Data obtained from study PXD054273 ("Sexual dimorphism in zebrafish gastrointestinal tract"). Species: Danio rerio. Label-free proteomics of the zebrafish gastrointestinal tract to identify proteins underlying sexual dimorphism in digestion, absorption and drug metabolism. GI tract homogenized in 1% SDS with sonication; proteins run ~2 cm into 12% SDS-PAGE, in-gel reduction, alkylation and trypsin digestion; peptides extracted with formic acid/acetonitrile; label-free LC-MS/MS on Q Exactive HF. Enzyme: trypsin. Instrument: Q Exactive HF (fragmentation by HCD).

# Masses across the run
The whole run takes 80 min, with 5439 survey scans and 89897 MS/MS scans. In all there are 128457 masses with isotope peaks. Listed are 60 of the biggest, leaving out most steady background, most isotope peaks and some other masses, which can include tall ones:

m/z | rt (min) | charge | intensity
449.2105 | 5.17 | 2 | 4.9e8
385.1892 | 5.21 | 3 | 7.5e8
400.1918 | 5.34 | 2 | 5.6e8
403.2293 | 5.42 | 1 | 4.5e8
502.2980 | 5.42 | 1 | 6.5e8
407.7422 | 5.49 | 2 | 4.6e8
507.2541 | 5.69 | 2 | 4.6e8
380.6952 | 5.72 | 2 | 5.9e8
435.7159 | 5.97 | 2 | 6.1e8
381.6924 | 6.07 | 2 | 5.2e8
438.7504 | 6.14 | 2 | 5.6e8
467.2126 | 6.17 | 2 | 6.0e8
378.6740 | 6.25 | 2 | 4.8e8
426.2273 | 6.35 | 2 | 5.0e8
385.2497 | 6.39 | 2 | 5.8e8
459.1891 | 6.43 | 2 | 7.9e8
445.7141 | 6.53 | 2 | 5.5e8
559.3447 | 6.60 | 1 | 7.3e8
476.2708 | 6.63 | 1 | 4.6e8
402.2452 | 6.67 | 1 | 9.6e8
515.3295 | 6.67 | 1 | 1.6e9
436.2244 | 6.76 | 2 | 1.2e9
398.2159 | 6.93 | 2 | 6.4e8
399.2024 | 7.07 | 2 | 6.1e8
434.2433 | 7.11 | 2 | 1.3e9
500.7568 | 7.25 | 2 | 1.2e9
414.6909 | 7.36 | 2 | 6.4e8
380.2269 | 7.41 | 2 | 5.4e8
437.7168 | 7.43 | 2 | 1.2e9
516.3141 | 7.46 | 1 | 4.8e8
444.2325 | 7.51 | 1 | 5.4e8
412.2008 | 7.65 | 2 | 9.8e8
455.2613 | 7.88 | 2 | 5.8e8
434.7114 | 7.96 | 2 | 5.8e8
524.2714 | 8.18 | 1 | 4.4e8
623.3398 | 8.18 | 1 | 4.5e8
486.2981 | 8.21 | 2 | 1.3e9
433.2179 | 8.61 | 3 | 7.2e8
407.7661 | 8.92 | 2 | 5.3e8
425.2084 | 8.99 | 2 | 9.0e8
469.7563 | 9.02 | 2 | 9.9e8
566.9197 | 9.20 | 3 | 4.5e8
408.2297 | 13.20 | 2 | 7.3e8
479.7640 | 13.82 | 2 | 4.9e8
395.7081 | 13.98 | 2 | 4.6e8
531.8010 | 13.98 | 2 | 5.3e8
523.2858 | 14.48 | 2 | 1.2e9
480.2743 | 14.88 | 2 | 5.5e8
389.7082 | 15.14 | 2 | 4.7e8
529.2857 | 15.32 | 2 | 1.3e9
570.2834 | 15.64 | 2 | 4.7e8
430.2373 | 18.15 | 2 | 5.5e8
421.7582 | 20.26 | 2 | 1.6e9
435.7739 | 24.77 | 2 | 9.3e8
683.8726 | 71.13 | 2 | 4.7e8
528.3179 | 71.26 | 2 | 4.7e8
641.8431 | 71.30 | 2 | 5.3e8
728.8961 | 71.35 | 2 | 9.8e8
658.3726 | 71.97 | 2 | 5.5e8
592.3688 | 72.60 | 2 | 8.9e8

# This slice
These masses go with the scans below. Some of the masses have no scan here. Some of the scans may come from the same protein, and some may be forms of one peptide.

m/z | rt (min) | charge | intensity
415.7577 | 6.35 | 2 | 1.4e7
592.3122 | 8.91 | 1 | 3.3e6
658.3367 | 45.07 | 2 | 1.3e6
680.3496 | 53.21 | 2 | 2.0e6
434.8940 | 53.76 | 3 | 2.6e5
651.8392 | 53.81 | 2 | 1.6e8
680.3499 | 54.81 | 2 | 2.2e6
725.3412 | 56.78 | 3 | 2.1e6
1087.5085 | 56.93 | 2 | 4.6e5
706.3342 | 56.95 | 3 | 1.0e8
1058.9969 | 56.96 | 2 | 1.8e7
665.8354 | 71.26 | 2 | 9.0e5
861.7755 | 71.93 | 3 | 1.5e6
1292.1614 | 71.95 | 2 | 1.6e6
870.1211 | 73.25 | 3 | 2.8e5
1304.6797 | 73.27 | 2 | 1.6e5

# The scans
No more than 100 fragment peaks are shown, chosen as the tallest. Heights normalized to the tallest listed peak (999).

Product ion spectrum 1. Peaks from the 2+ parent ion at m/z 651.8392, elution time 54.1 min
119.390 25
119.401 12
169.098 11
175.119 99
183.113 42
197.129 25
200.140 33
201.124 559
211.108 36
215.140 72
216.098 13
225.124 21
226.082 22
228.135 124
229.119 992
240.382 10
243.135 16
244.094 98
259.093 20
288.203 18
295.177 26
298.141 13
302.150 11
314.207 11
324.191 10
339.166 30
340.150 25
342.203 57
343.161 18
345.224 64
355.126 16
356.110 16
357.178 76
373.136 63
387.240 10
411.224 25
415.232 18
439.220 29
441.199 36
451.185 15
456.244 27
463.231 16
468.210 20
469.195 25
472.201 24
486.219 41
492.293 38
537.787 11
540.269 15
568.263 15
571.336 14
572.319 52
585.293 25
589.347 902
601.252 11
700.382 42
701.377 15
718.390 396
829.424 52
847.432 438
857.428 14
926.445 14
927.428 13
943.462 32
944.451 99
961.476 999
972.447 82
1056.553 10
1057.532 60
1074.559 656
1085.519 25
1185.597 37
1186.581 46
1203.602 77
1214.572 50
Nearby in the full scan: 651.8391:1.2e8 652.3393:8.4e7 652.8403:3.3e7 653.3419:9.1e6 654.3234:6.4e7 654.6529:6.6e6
Candidate: VEINEEPFGIR (99%)
Protein: Sucrase-isomaltase, intestinal (si, A0AC58HWA7)
Peak assignments: 175.12 is y1+; 200.14 is IN-CO internal; 201.12 is a2+; 211.11 is b2-H2O+; 215.14 is EI-CO internal; 216.10 is NE-CO internal; 225.12 is EI-H2O internal; 226.08 is NE-H2O internal; 228.14 is IN internal; 229.12 is b2+; 243.14 is EI internal; 244.09 is NE internal; 259.09 is EE internal; 288.20 is y2+; 295.18 is y5++; 302.15 is PFG internal; 314.21 is a3+; 324.19 is b3-H2O+; 339.17 is EIN-H2O internal; 342.20 is b3+; 345.22 is y3+; 355.13 is NEE-H2O internal; 357.18 is EIN internal; 373.14 is NEE internal; 415.23 is PFGI internal; 439.22 is b4-NH3+; 456.24 is b4+; 486.22 is EINE internal; 492.29 is y4+; 537.79 is y9++; 568.26 is b5-NH3+; 572.32 is y5-NH3+; 585.29 is b5+; 589.35 is y5+; 700.38 is y6-H2O+; 718.39 is y6+; 829.42 is y7-H2O+; 847.43 is y7+; 943.46 is y8-H2O+; 944.45 is y8-NH3+; 961.48 is y8+; 1056.55 is y9-H2O+; 1057.53 is y9-NH3+; 1074.56 is y9+; 1185.60 is y10-H2O+; 1186.58 is y10-NH3+; 1203.60 is y10+

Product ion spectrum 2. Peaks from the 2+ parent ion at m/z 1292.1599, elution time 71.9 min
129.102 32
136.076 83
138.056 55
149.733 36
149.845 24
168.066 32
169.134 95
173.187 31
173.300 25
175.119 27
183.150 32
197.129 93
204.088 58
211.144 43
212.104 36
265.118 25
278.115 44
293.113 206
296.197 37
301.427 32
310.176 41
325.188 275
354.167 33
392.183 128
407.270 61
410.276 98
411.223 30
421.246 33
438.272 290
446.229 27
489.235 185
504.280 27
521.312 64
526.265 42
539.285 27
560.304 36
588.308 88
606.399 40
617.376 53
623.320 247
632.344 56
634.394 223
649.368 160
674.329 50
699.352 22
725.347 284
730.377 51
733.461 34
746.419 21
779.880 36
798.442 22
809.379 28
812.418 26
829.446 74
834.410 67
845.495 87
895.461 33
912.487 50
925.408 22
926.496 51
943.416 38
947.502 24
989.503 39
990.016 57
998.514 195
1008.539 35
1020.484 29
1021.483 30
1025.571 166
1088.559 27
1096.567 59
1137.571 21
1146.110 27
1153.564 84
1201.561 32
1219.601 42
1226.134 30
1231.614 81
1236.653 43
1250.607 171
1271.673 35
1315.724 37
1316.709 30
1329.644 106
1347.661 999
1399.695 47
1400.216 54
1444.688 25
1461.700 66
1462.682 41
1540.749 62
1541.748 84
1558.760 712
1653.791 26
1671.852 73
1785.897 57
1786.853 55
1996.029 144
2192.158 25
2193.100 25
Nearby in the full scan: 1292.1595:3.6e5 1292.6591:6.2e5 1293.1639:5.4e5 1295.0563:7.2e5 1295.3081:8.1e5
Candidate: YEVPVPLNLPNPPPLW(diox)GEQTYK (90%)
Protein: Sucrase-isomaltase, intestinal (si, A0AC58HWA7)
Peak assignments: 129.10 is y1-H2O+; 136.08 is Y immonium; 169.13 is VP-CO internal; 183.15 is PL-CO internal; 197.13 is VP internal; 211.14 is PL internal; 212.10 is PN internal; 265.12 is a2+; 293.11 is b2+; 296.20 is VPV internal; 310.18 is y2+; 325.19 is PLN internal; 392.18 is b3+; 411.22 is y3+; 438.27 is PLNL internal; 489.24 is b4+; 521.31 is PVPLN internal; 526.27 is PPLW(diox) internal; 539.29 is y4+; 588.31 is b5+; 623.32 is PPPLW(diox) internal; 634.39 is PVPLNL internal; 649.37 is PLNLPN internal; 674.33 is y11++; 725.35 is y6+; 779.88 is y13++; 798.44 is b7+; 895.46 is b8-NH3+; 912.49 is b8+; 925.41 is y7-H2O+; 943.42 is y7+; 989.50 is y17-H2O++; 990.02 is y17-NH3++; 998.51 is y17++; 1008.54 is b9-NH3+; 1025.57 is b9+; 1096.57 is y19++; 1146.11 is y20++; 1153.56 is y9+; 1236.65 is b11+; 1250.61 is y10+; 1315.72 is b12-H2O+; 1316.71 is b12-NH3+; 1329.64 is y11-H2O+; 1347.66 is y11+; 1444.69 is y12-NH3+; 1461.70 is y12+; 1540.75 is y13-H2O+; 1541.75 is y13-NH3+; 1558.76 is y13+; 1671.85 is y14+; 1785.90 is y15+; 1996.03 is y17+; 2192.16 is y19+

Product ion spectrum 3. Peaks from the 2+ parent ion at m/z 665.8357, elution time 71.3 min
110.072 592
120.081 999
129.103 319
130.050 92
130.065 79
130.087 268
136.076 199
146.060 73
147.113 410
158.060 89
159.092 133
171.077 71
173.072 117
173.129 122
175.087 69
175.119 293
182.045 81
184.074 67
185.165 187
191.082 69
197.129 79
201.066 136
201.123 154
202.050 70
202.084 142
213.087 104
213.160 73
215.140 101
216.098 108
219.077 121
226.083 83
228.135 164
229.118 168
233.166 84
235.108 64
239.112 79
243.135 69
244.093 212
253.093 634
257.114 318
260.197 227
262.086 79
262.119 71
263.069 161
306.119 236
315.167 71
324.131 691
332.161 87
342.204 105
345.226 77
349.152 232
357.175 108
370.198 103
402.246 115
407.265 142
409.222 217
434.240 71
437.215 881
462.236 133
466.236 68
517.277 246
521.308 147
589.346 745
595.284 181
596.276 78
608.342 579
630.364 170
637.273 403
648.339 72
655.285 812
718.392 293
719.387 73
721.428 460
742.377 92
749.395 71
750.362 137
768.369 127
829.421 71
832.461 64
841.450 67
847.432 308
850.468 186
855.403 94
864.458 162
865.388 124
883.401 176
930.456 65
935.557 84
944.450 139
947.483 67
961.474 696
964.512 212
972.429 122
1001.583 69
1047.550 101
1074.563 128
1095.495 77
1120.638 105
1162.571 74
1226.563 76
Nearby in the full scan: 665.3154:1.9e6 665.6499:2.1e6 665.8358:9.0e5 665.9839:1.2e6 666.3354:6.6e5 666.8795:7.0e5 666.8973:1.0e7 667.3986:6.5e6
Against scan 1, the neutral mass is about 27.99 Da heavier. The peaks in common include that scan's y1+, y3+, y5+, y6+, y7+, y8+ and y9+. Moved by the same mass: that scan's b2+ to 257.11, b3+ to 370.20.
Candidate: (fo)-VEINEEPFGIR (85%)
Protein: Sucrase-isomaltase, intestinal (si, A0AC58HWA7)
Peak assignments: 120.08 is F immonium; 175.12 is y1+; 229.12 is a2+; 257.11 is b2+; 342.20 is a3+; 345.23 is y3+; 357.18 is EIN internal; 370.20 is b3+; 466.24 is b4-H2O+; 589.35 is y5+; 718.39 is y6+; 829.42 is y7-H2O+; 847.43 is y7+; 944.45 is y8-NH3+; 961.47 is y8+; 1074.56 is y9+

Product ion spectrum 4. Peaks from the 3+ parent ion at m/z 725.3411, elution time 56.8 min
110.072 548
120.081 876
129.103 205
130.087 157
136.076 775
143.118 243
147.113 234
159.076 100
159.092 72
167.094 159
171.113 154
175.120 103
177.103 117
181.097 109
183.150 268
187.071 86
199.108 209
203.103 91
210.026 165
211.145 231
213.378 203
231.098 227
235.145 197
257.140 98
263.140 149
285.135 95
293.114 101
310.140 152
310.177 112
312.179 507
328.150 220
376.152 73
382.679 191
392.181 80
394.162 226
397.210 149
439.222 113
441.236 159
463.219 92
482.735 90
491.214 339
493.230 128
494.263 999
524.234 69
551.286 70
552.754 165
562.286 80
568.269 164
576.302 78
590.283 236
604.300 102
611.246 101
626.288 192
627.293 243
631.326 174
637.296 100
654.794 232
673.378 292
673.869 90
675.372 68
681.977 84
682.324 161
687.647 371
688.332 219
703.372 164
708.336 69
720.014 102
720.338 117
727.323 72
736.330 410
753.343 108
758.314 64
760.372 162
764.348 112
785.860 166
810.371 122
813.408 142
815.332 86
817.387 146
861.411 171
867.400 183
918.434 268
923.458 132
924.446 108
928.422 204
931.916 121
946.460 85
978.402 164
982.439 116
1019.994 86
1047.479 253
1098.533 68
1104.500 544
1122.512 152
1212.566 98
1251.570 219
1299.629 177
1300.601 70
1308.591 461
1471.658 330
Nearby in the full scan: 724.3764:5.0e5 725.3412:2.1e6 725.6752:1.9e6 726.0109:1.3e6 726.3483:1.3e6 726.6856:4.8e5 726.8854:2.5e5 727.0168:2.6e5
Candidate: LPTEYVYGFGETE(cam)HPSYK (35%); alternatively LPTEYVYGFGETEH(cam)PSYK (30%); alternatively LPTEYVYGFGE(cam)TEHPSYK (10%)
Protein: Sucrase-isomaltase, intestinal (si, A0AC58HWA7), if the peptide is right
Peak assignments, assuming the first: 110.07 is H immonium; 120.08 is F immonium; 129.10 is y1-H2O+; 130.09 is y1-NH3+; 136.08 is Y immonium; 147.11 is y1+; 159.08 is GE-CO internal; 183.15 is a2+; 187.07 is GE internal; 199.11 is y3++; 203.10 is TE-CO internal; 211.15 is b2+; 231.10 is TE internal; 235.15 is YV-CO internal; 263.14 is YV internal; 293.11 is EY internal; 310.14 is PTE-H2O internal; 310.18 is y2+; 328.15 is PTE internal; 376.15 is TEY-H2O internal; 392.18 is EYV internal; 394.16 is TEY internal; 397.21 is y3+; 441.24 is b4+; 491.21 is PTEY internal; 493.23 is TEYV internal; 494.26 is y4+; 552.75 is y9++; 576.30 is a5+; 590.28 is PTEYV internal; 604.30 is b5+; 626.29 is y10++; 631.33 is y5+; 654.79 is y11++; 675.37 is a6+; 687.65 is y17+++; 703.37 is b6+; 727.32 is y12-H2O++; 736.33 is y12++; 753.34 is PTEYVY internal; 785.86 is y13++; 817.39 is y6+; 867.40 is y14++; 918.43 is y7+; 923.46 is b8+; 931.92 is y15++; 982.44 is y16++; 1047.48 is y8+; 1104.50 is y9+; 1251.57 is y10+; 1308.59 is y11+; 1471.66 is y12+

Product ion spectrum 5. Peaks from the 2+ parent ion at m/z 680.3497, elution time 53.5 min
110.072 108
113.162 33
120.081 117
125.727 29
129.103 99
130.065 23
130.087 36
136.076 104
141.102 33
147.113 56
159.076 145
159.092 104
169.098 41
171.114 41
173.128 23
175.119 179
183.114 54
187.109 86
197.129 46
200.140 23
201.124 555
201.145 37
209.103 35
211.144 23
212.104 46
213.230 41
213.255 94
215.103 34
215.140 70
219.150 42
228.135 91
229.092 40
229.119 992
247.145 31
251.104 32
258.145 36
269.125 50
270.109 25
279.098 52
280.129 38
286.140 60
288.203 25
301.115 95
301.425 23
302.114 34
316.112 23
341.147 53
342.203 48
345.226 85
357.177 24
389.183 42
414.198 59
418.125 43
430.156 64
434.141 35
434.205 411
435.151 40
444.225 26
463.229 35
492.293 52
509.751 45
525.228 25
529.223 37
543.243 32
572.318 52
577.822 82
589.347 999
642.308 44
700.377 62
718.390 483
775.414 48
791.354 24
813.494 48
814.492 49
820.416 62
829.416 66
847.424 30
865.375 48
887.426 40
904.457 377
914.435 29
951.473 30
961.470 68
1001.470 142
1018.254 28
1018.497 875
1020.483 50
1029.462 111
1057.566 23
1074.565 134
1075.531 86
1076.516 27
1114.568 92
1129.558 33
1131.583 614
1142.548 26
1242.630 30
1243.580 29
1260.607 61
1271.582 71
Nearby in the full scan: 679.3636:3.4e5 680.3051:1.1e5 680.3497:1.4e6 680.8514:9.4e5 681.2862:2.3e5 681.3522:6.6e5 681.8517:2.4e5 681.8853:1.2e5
Relative to scan 1, the neutral mass is about 57.02 Da heavier. Recurring here: scan 1's b2+, b3+, y1+, y2+, y3+, y4+, y5+ and y6+. Shifted by that mass: scan 1's b5+ to 642.31, y7+ to 904.46, y8+ to 1018.50, y9+ to 1131.58.
Candidate: VEINE(cam)EPFGIR (75%)
Protein: Sucrase-isomaltase, intestinal (si, A0AC58HWA7), if the peptide is right
Peak assignments: 120.08 is F immonium; 171.11 is GI internal; 175.12 is y1+; 200.14 is IN-CO internal; 201.12 is a2+; 228.14 is IN internal; 229.12 is b2+; 288.20 is y2+; 301.12 is NE(cam) internal; 316.11 is E(cam)E internal; 342.20 is b3+; 345.23 is y3+; 357.18 is EIN internal; 414.20 is INE(cam) internal; 430.16 is NE(cam)E internal; 492.29 is y4+; 509.75 is y8++; 543.24 is EINE(cam) internal; 572.32 is y5-NH3+; 589.35 is y5+; 642.31 is b5+; 700.38 is y6-H2O+; 718.39 is y6+; 887.43 is y7-NH3+; 904.46 is y7+; 1001.47 is y8-NH3+; 1018.50 is y8+; 1114.57 is y9-NH3+; 1131.58 is y9+

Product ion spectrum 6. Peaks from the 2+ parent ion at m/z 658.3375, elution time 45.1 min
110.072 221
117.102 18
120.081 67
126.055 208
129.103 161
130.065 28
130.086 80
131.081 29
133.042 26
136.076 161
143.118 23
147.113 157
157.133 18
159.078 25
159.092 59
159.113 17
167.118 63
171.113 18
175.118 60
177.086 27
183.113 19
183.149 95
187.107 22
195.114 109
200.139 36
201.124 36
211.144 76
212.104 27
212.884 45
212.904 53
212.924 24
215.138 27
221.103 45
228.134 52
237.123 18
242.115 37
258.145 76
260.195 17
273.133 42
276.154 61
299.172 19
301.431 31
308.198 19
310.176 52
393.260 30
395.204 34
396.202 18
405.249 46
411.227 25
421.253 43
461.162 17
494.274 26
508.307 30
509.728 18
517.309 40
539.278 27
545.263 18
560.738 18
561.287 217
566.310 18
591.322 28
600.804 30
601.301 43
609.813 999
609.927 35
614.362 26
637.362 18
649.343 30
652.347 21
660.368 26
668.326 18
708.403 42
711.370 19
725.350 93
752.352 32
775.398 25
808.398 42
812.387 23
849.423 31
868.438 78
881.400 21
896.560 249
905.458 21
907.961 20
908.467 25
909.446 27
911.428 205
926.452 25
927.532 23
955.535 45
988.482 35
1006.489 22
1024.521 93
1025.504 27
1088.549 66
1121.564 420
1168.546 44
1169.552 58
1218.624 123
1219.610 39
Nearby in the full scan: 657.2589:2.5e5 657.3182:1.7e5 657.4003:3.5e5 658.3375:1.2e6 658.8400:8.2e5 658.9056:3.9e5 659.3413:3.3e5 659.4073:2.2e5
Against scan 2, the neutral mass is about 1267.64 Da lighter. The peaks in common include that scan's y2+, y3+, y4+ and y6+.
Candidate: PPPLWGEQTYK (99%)
Protein: Sucrase-isomaltase, intestinal (si, A0AC58HWA7)
Peak assignments: 129.10 is y1-H2O+; 130.09 is y1-NH3+; 136.08 is Y immonium; 147.11 is y1+; 159.09 is W immonium; 167.12 is a2+; 183.15 is PL-CO internal; 195.11 is b2+; 211.14 is PL internal; 308.20 is PPL internal; 310.18 is y2+; 405.25 is b4+; 411.23 is y3+; 494.27 is PPLW internal; 539.28 is y4+; 561.29 is y9++; 591.32 is b5+; 600.80 is y10-H2O++; 601.30 is y10-NH3++; 609.81 is y10++; 649.34 is precursor-H2O++; 668.33 is y5+; 725.35 is y6+; 905.46 is b8+; 911.43 is y7+; 988.48 is b9-H2O+; 1006.49 is b9+; 1024.52 is y8+; 1121.56 is y9+; 1169.55 is b10+; 1218.62 is y10+

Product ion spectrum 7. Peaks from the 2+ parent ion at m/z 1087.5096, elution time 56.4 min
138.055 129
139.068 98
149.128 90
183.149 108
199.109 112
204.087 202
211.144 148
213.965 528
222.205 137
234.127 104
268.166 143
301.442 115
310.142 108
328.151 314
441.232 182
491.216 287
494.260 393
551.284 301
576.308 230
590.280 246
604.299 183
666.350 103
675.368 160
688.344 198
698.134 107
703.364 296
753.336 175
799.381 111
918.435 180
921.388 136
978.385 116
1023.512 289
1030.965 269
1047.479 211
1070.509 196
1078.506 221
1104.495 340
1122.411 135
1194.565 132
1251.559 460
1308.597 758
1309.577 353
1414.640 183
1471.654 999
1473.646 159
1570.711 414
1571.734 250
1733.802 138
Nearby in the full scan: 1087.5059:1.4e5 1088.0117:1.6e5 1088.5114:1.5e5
Candidate: LPTEYVYGFGETEH(cam)PSYK (75%)
Protein: Sucrase-isomaltase, intestinal (si, A0AC58HWA7), if the peptide is right
Peak assignments: 183.15 is a2+; 199.11 is PT internal; 211.14 is b2+; 310.14 is PTE-H2O internal; 328.15 is PTE internal; 441.23 is b4+; 491.22 is PTEY internal; 494.26 is y4+; 590.28 is PTEYV internal; 604.30 is b5+; 675.37 is a6+; 688.34 is y5+; 703.36 is b6+; 799.38 is y6-H2O+; 918.44 is y7+; 1030.97 is y17++; 1047.48 is y8+; 1070.51 is b9+; 1078.51 is precursor-H2O++; 1104.50 is y9+; 1251.56 is y10+; 1308.60 is y11+; 1471.65 is y12+; 1570.71 is y13+; 1733.80 is y14+

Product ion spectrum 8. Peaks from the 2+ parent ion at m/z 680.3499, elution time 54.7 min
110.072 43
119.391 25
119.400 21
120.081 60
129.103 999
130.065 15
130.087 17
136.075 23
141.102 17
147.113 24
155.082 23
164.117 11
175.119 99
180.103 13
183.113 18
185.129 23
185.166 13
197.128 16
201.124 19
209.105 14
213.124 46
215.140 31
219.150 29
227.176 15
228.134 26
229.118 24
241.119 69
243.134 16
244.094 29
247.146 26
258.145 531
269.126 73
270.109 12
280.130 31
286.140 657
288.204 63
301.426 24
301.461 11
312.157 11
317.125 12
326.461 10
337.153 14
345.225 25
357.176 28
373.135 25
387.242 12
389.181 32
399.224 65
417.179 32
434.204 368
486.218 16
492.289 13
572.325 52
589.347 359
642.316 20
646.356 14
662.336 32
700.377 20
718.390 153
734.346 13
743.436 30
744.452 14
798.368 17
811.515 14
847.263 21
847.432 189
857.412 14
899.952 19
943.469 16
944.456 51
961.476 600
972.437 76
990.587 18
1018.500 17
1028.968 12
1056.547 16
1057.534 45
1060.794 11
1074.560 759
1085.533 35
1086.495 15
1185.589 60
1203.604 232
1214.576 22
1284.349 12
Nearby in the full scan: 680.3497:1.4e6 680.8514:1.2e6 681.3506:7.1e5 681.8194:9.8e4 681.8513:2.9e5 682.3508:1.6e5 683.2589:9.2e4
Relative to scan 1, this peptide measures about 57.02 Da heavier. Recurring here: that scan's y3+, y4+, y5+, y6+, y7+, y8+, y9+ and y10+. Shifted by that mass: scan 1's b2+ to 286.14, b3+ to 399.22, b5+ to 642.32.
Candidate: (cam)-VEINEEPFGIR (80%)
Protein: Sucrase-isomaltase, intestinal (si, A0AC58HWA7), if the peptide is right
Peak assignments: 120.08 is F immonium; 129.10 is a1+; 175.12 is y1+; 215.14 is EI-CO internal; 228.13 is IN internal; 243.13 is EI internal; 244.09 is NE internal; 258.15 is a2+; 286.14 is b2+; 288.20 is y2+; 345.23 is y3+; 357.18 is EIN internal; 373.14 is NEE internal; 399.22 is b3+; 486.22 is EINE internal; 492.29 is y4+; 572.33 is y5-NH3+; 589.35 is y5+; 642.32 is b5+; 700.38 is y6-H2O+; 718.39 is y6+; 847.43 is y7+; 943.47 is y8-H2O+; 944.46 is y8-NH3+; 961.48 is y8+; 1056.55 is y9-H2O+; 1057.53 is y9-NH3+; 1074.56 is y9+; 1185.59 is b10+; 1203.60 is y10+

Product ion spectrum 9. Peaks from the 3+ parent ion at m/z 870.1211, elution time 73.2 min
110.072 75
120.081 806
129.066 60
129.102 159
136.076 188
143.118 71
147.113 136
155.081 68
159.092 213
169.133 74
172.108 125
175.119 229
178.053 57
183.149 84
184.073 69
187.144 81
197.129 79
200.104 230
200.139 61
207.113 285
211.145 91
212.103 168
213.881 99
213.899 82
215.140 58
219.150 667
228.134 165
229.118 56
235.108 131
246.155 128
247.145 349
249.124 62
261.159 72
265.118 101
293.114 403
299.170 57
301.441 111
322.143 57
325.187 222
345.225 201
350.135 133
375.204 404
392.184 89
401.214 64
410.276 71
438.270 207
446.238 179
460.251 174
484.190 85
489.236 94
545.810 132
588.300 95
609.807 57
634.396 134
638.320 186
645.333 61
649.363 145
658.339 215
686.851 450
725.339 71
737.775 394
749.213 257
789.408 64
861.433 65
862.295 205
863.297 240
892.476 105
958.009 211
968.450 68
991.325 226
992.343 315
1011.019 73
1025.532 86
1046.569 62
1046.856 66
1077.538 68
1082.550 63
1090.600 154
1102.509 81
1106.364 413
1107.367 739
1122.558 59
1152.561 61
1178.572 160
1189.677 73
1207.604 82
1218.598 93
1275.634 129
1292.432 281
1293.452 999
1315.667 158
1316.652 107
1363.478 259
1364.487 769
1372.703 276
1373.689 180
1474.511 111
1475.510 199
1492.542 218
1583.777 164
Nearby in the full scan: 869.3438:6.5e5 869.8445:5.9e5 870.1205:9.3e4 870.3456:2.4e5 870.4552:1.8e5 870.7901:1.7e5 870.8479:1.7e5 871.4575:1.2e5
Compared with scan 2, the neutral mass is about 25.04 Da heavier. Shared peaks include that scan's b2+, b3+, b4+ and b5+. Moved by the same mass, divided by the ion's charge: that scan's y7+ to 968.45, y10+ to 1275.63, y11+ to 1372.70, y11++ to 686.85, y13+ to 1583.78.
Candidate: YEVPVPLNLPNPPPLWGE(cam)QTYK (70%)
Protein: Sucrase-isomaltase, intestinal (si, A0AC58HWA7), if the peptide is right
Peak assignments: 129.10 is y1-H2O+; 136.08 is Y immonium; 147.11 is y1+; 159.09 is W immonium; 265.12 is a2+; 293.11 is b2+; 392.18 is b3+; 489.24 is b4+; 588.30 is b5+; 638.32 is y10++; 686.85 is y11++; 725.34 is y5+; 968.45 is y7+; 1011.02 is y17++; 1178.57 is y9+; 1275.63 is y10+; 1372.70 is y11+; 1583.78 is y13+

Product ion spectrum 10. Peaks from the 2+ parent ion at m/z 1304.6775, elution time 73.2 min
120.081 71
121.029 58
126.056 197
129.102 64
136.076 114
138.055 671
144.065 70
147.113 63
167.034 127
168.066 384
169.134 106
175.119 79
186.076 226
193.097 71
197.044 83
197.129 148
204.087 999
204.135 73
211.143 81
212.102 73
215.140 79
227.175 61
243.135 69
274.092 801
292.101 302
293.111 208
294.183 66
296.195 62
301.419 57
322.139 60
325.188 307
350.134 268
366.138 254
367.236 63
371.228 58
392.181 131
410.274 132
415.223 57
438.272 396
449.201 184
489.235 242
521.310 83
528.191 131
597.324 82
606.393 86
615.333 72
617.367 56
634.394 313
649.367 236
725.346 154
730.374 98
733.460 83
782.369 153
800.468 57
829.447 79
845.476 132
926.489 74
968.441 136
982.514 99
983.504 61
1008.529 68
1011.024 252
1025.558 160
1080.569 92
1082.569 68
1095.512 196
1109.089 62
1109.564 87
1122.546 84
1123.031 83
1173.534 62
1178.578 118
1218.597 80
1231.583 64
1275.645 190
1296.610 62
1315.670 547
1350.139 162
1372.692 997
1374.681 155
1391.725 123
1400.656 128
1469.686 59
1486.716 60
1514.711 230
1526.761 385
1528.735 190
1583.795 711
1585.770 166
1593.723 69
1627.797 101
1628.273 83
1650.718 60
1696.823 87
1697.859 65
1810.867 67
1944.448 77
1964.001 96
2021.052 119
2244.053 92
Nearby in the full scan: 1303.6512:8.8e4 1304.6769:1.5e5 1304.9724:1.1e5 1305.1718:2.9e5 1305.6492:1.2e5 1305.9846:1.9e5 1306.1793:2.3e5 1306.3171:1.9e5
Relative to scan 2, the neutral mass is about 25.04 Da heavier. Recurring here: scan 2's b2+, b3+, b4+ and b9+. Shifted by that mass: that scan's y7+ to 968.44, y9+ to 1178.58, y10+ to 1275.65, y11+ to 1372.69, y12+ to 1486.72.
Candidate: YEVPVPLNLPNPPPLWGE(cam)QTYK (70%)
Protein: Sucrase-isomaltase, intestinal (si, A0AC58HWA7), if the peptide is right
Peak assignments: 129.10 is y1-H2O+; 136.08 is Y immonium; 147.11 is y1+; 293.11 is b2+; 294.18 is PVP internal; 296.20 is VPV internal; 325.19 is PLN internal; 392.18 is b3+; 438.27 is PLNL internal; 489.24 is b4+; 521.31 is PVPLN internal; 634.39 is PVPLNL internal; 649.37 is PLNLPN internal; 725.35 is y5+; 782.37 is y6+; 968.44 is y7+; 1008.53 is b9-NH3+; 1011.02 is y17++; 1025.56 is b9+; 1109.09 is y19++; 1178.58 is y9+; 1275.65 is y10+; 1372.69 is y11+; 1469.69 is y12-NH3+; 1486.72 is y12+; 1583.80 is y13+; 2021.05 is y17+

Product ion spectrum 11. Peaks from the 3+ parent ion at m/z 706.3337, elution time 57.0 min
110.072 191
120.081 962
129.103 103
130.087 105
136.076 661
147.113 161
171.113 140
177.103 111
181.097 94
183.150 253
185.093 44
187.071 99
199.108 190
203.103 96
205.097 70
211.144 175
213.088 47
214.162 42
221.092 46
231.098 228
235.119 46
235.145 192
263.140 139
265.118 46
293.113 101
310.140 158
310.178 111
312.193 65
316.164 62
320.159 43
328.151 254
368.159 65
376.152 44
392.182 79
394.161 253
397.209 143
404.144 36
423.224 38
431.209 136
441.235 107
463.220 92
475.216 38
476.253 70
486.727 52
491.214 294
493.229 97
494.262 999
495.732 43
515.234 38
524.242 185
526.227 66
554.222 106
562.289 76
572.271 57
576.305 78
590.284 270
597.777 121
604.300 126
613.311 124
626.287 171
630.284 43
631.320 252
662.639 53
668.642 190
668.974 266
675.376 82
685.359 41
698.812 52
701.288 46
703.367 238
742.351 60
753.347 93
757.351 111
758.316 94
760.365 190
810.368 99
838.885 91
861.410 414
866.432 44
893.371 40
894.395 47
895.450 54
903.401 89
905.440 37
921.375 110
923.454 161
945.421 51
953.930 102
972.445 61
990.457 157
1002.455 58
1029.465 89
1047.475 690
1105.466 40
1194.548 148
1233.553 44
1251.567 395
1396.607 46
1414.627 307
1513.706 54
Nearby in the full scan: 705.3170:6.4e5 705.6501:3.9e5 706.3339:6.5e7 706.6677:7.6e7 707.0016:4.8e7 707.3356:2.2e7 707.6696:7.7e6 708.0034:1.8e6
Candidate: LPTEYVYGFGETEHPSYK (99%)
Protein: Sucrase-isomaltase, intestinal (si, A0AC58HWA7)
Peak assignments: 110.07 is H immonium; 120.08 is F immonium; 129.10 is y1-H2O+; 130.09 is y1-NH3+; 136.08 is Y immonium; 147.11 is y1+; 177.10 is GF-CO internal; 183.15 is a2+; 185.09 is PS internal; 187.07 is GE internal; 199.11 is y3++; 203.10 is TE-CO internal; 205.10 is GF internal; 211.14 is b2+; 213.09 is TE-H2O internal; 221.09 is YG internal; 231.10 is TE internal; 235.12 is HP internal; 235.15 is YV-CO internal; 263.14 is YV internal; 265.12 is EY-CO internal; 293.11 is EY internal; 310.14 is PTE-H2O internal; 310.18 is y2+; 312.19 is b3+; 316.16 is y5++; 320.16 is VYG internal; 328.15 is PTE internal; 368.16 is YGF internal; 376.15 is TEY-H2O internal; 392.18 is EYV internal; 394.16 is TEY internal; 397.21 is y3+; 423.22 is b4-H2O+; 431.21 is y7++; 441.24 is b4+; 476.25 is y4-H2O+; 486.73 is y8-H2O++; 491.21 is PTEY internal; 493.23 is TEYV internal; 494.26 is y4+; 495.73 is y8++; 515.23 is y9-H2O++; 524.24 is y9++; 576.31 is a5+; 590.28 is PTEYV internal; 597.78 is y10++; 604.30 is b5+; 613.31 is y5-H2O+; 626.29 is y11++; 631.32 is y5+; 668.64 is y17+++; 668.97 is y17+++ isotope; 675.38 is a6+; 685.36 is b6-H2O+; 698.81 is y12-H2O++; 703.37 is b6+; 742.35 is y6-H2O+; 753.35 is PTEYVY internal; 757.35 is y13++; 760.37 is y6+; 838.89 is y14++; 861.41 is y7+; 866.43 is b7+; 894.40 is y15-H2O++; 903.40 is y15++; 905.44 is b8-H2O+; 923.45 is b8+; 945.42 is y16-NH3++; 953.93 is y16++; 972.45 is y8-H2O+; 990.46 is y8+; 1002.46 is y17++; 1029.47 is y9-H2O+; 1047.48 is y9+; 1194.55 is y10+; 1233.55 is y11-H2O+; 1251.57 is y11+; 1414.63 is y12+; 1513.71 is y13+

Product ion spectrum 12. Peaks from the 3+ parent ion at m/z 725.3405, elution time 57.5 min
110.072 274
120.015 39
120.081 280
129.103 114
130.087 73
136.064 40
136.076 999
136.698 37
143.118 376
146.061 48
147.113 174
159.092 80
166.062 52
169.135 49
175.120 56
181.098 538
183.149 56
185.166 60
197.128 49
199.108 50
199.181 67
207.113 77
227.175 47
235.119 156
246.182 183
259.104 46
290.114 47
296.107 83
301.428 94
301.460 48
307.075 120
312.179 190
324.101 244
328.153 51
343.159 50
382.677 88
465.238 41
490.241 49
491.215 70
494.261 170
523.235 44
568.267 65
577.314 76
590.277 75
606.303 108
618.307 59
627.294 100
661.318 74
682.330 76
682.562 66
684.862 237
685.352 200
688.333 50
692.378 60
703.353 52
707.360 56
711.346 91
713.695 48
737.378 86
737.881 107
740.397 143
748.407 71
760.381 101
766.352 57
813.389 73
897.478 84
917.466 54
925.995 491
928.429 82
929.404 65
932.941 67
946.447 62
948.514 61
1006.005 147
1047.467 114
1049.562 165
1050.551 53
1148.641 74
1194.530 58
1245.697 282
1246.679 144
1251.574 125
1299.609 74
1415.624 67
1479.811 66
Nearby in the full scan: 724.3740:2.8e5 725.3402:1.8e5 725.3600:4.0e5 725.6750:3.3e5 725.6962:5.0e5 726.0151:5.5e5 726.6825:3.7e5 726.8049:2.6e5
Compared with scan 11, this peptide measures about 57.02 Da heavier. Shared peaks include that scan's y1+, y3++, y4+, y9+, y10+ and y11+. Moved by the same mass: that scan's b5+ to 661.32, b6+ to 760.38.
Candidate: (cam)-LPTEYVYGFGETEHPSYK (50%); alternatively LPTE(cam)YVYGFGETEHPSYK (20%)
Protein: Sucrase-isomaltase, intestinal (si, A0AC58HWA7), if the peptide is right
Peak assignments, assuming the first: 110.07 is H immonium; 120.08 is F immonium; 129.10 is y1-H2O+; 130.09 is y1-NH3+; 136.08 is Y immonium; 143.12 is a1+; 147.11 is y1+; 199.11 is y3++; 328.15 is PTE internal; 491.22 is PTEY internal; 494.26 is y4+; 661.32 is b5+; 760.38 is b6+; 932.94 is b16++; 1047.47 is y9+; 1194.53 is y10+; 1251.57 is y11+

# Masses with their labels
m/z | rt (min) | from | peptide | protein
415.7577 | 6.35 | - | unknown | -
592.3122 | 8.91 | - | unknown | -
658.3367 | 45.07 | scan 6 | PPPLWGEQTYK | Sucrase-isomaltase, intestinal (A0AC58HWA7)
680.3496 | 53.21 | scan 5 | VEINE(cam)EPFGIR (uncertain) | Sucrase-isomaltase, intestinal (A0AC58HWA7), if the peptide is right
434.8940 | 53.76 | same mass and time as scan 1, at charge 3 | VEINEEPFGIR | Sucrase-isomaltase, intestinal (A0AC58HWA7)
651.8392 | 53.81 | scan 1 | VEINEEPFGIR | Sucrase-isomaltase, intestinal (A0AC58HWA7)
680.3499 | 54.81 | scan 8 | (cam)-VEINEEPFGIR (uncertain) | Sucrase-isomaltase, intestinal (A0AC58HWA7), if the peptide is right
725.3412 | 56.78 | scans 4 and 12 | (cam)-LPTEYVYGFGETEHPSYK (uncertain) | Sucrase-isomaltase, intestinal (A0AC58HWA7), if the peptide is right
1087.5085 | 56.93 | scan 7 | LPTEYVYGFGETEH(cam)PSYK (uncertain) | Sucrase-isomaltase, intestinal (A0AC58HWA7), if the peptide is right
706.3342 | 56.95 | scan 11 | LPTEYVYGFGETEHPSYK | Sucrase-isomaltase, intestinal (A0AC58HWA7)
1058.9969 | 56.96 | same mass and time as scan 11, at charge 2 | LPTEYVYGFGETEHPSYK | Sucrase-isomaltase, intestinal (A0AC58HWA7)
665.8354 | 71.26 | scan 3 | (fo)-VEINEEPFGIR | Sucrase-isomaltase, intestinal (A0AC58HWA7)
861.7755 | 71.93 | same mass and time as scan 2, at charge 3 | YEVPVPLNLPNPPPLW(diox)GEQTYK | Sucrase-isomaltase, intestinal (A0AC58HWA7)
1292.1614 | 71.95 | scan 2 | YEVPVPLNLPNPPPLW(diox)GEQTYK | Sucrase-isomaltase, intestinal (A0AC58HWA7)
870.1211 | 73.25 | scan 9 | YEVPVPLNLPNPPPLWGE(cam)QTYK (uncertain) | Sucrase-isomaltase, intestinal (A0AC58HWA7), if the peptide is right
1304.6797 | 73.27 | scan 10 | YEVPVPLNLPNPPPLWGE(cam)QTYK (uncertain) | Sucrase-isomaltase, intestinal (A0AC58HWA7), if the peptide is right

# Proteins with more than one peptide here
- Scans 1, 2, 3, 6 and 11: 4 peptides of Sucrase-isomaltase, intestinal (si, A0AC58HWA7). These scans cover residues 1021-1053 and 1084-1101 of its 1809 residues. Scans 4, 5, 7, 8, 9, 10 and 12 may belong here too.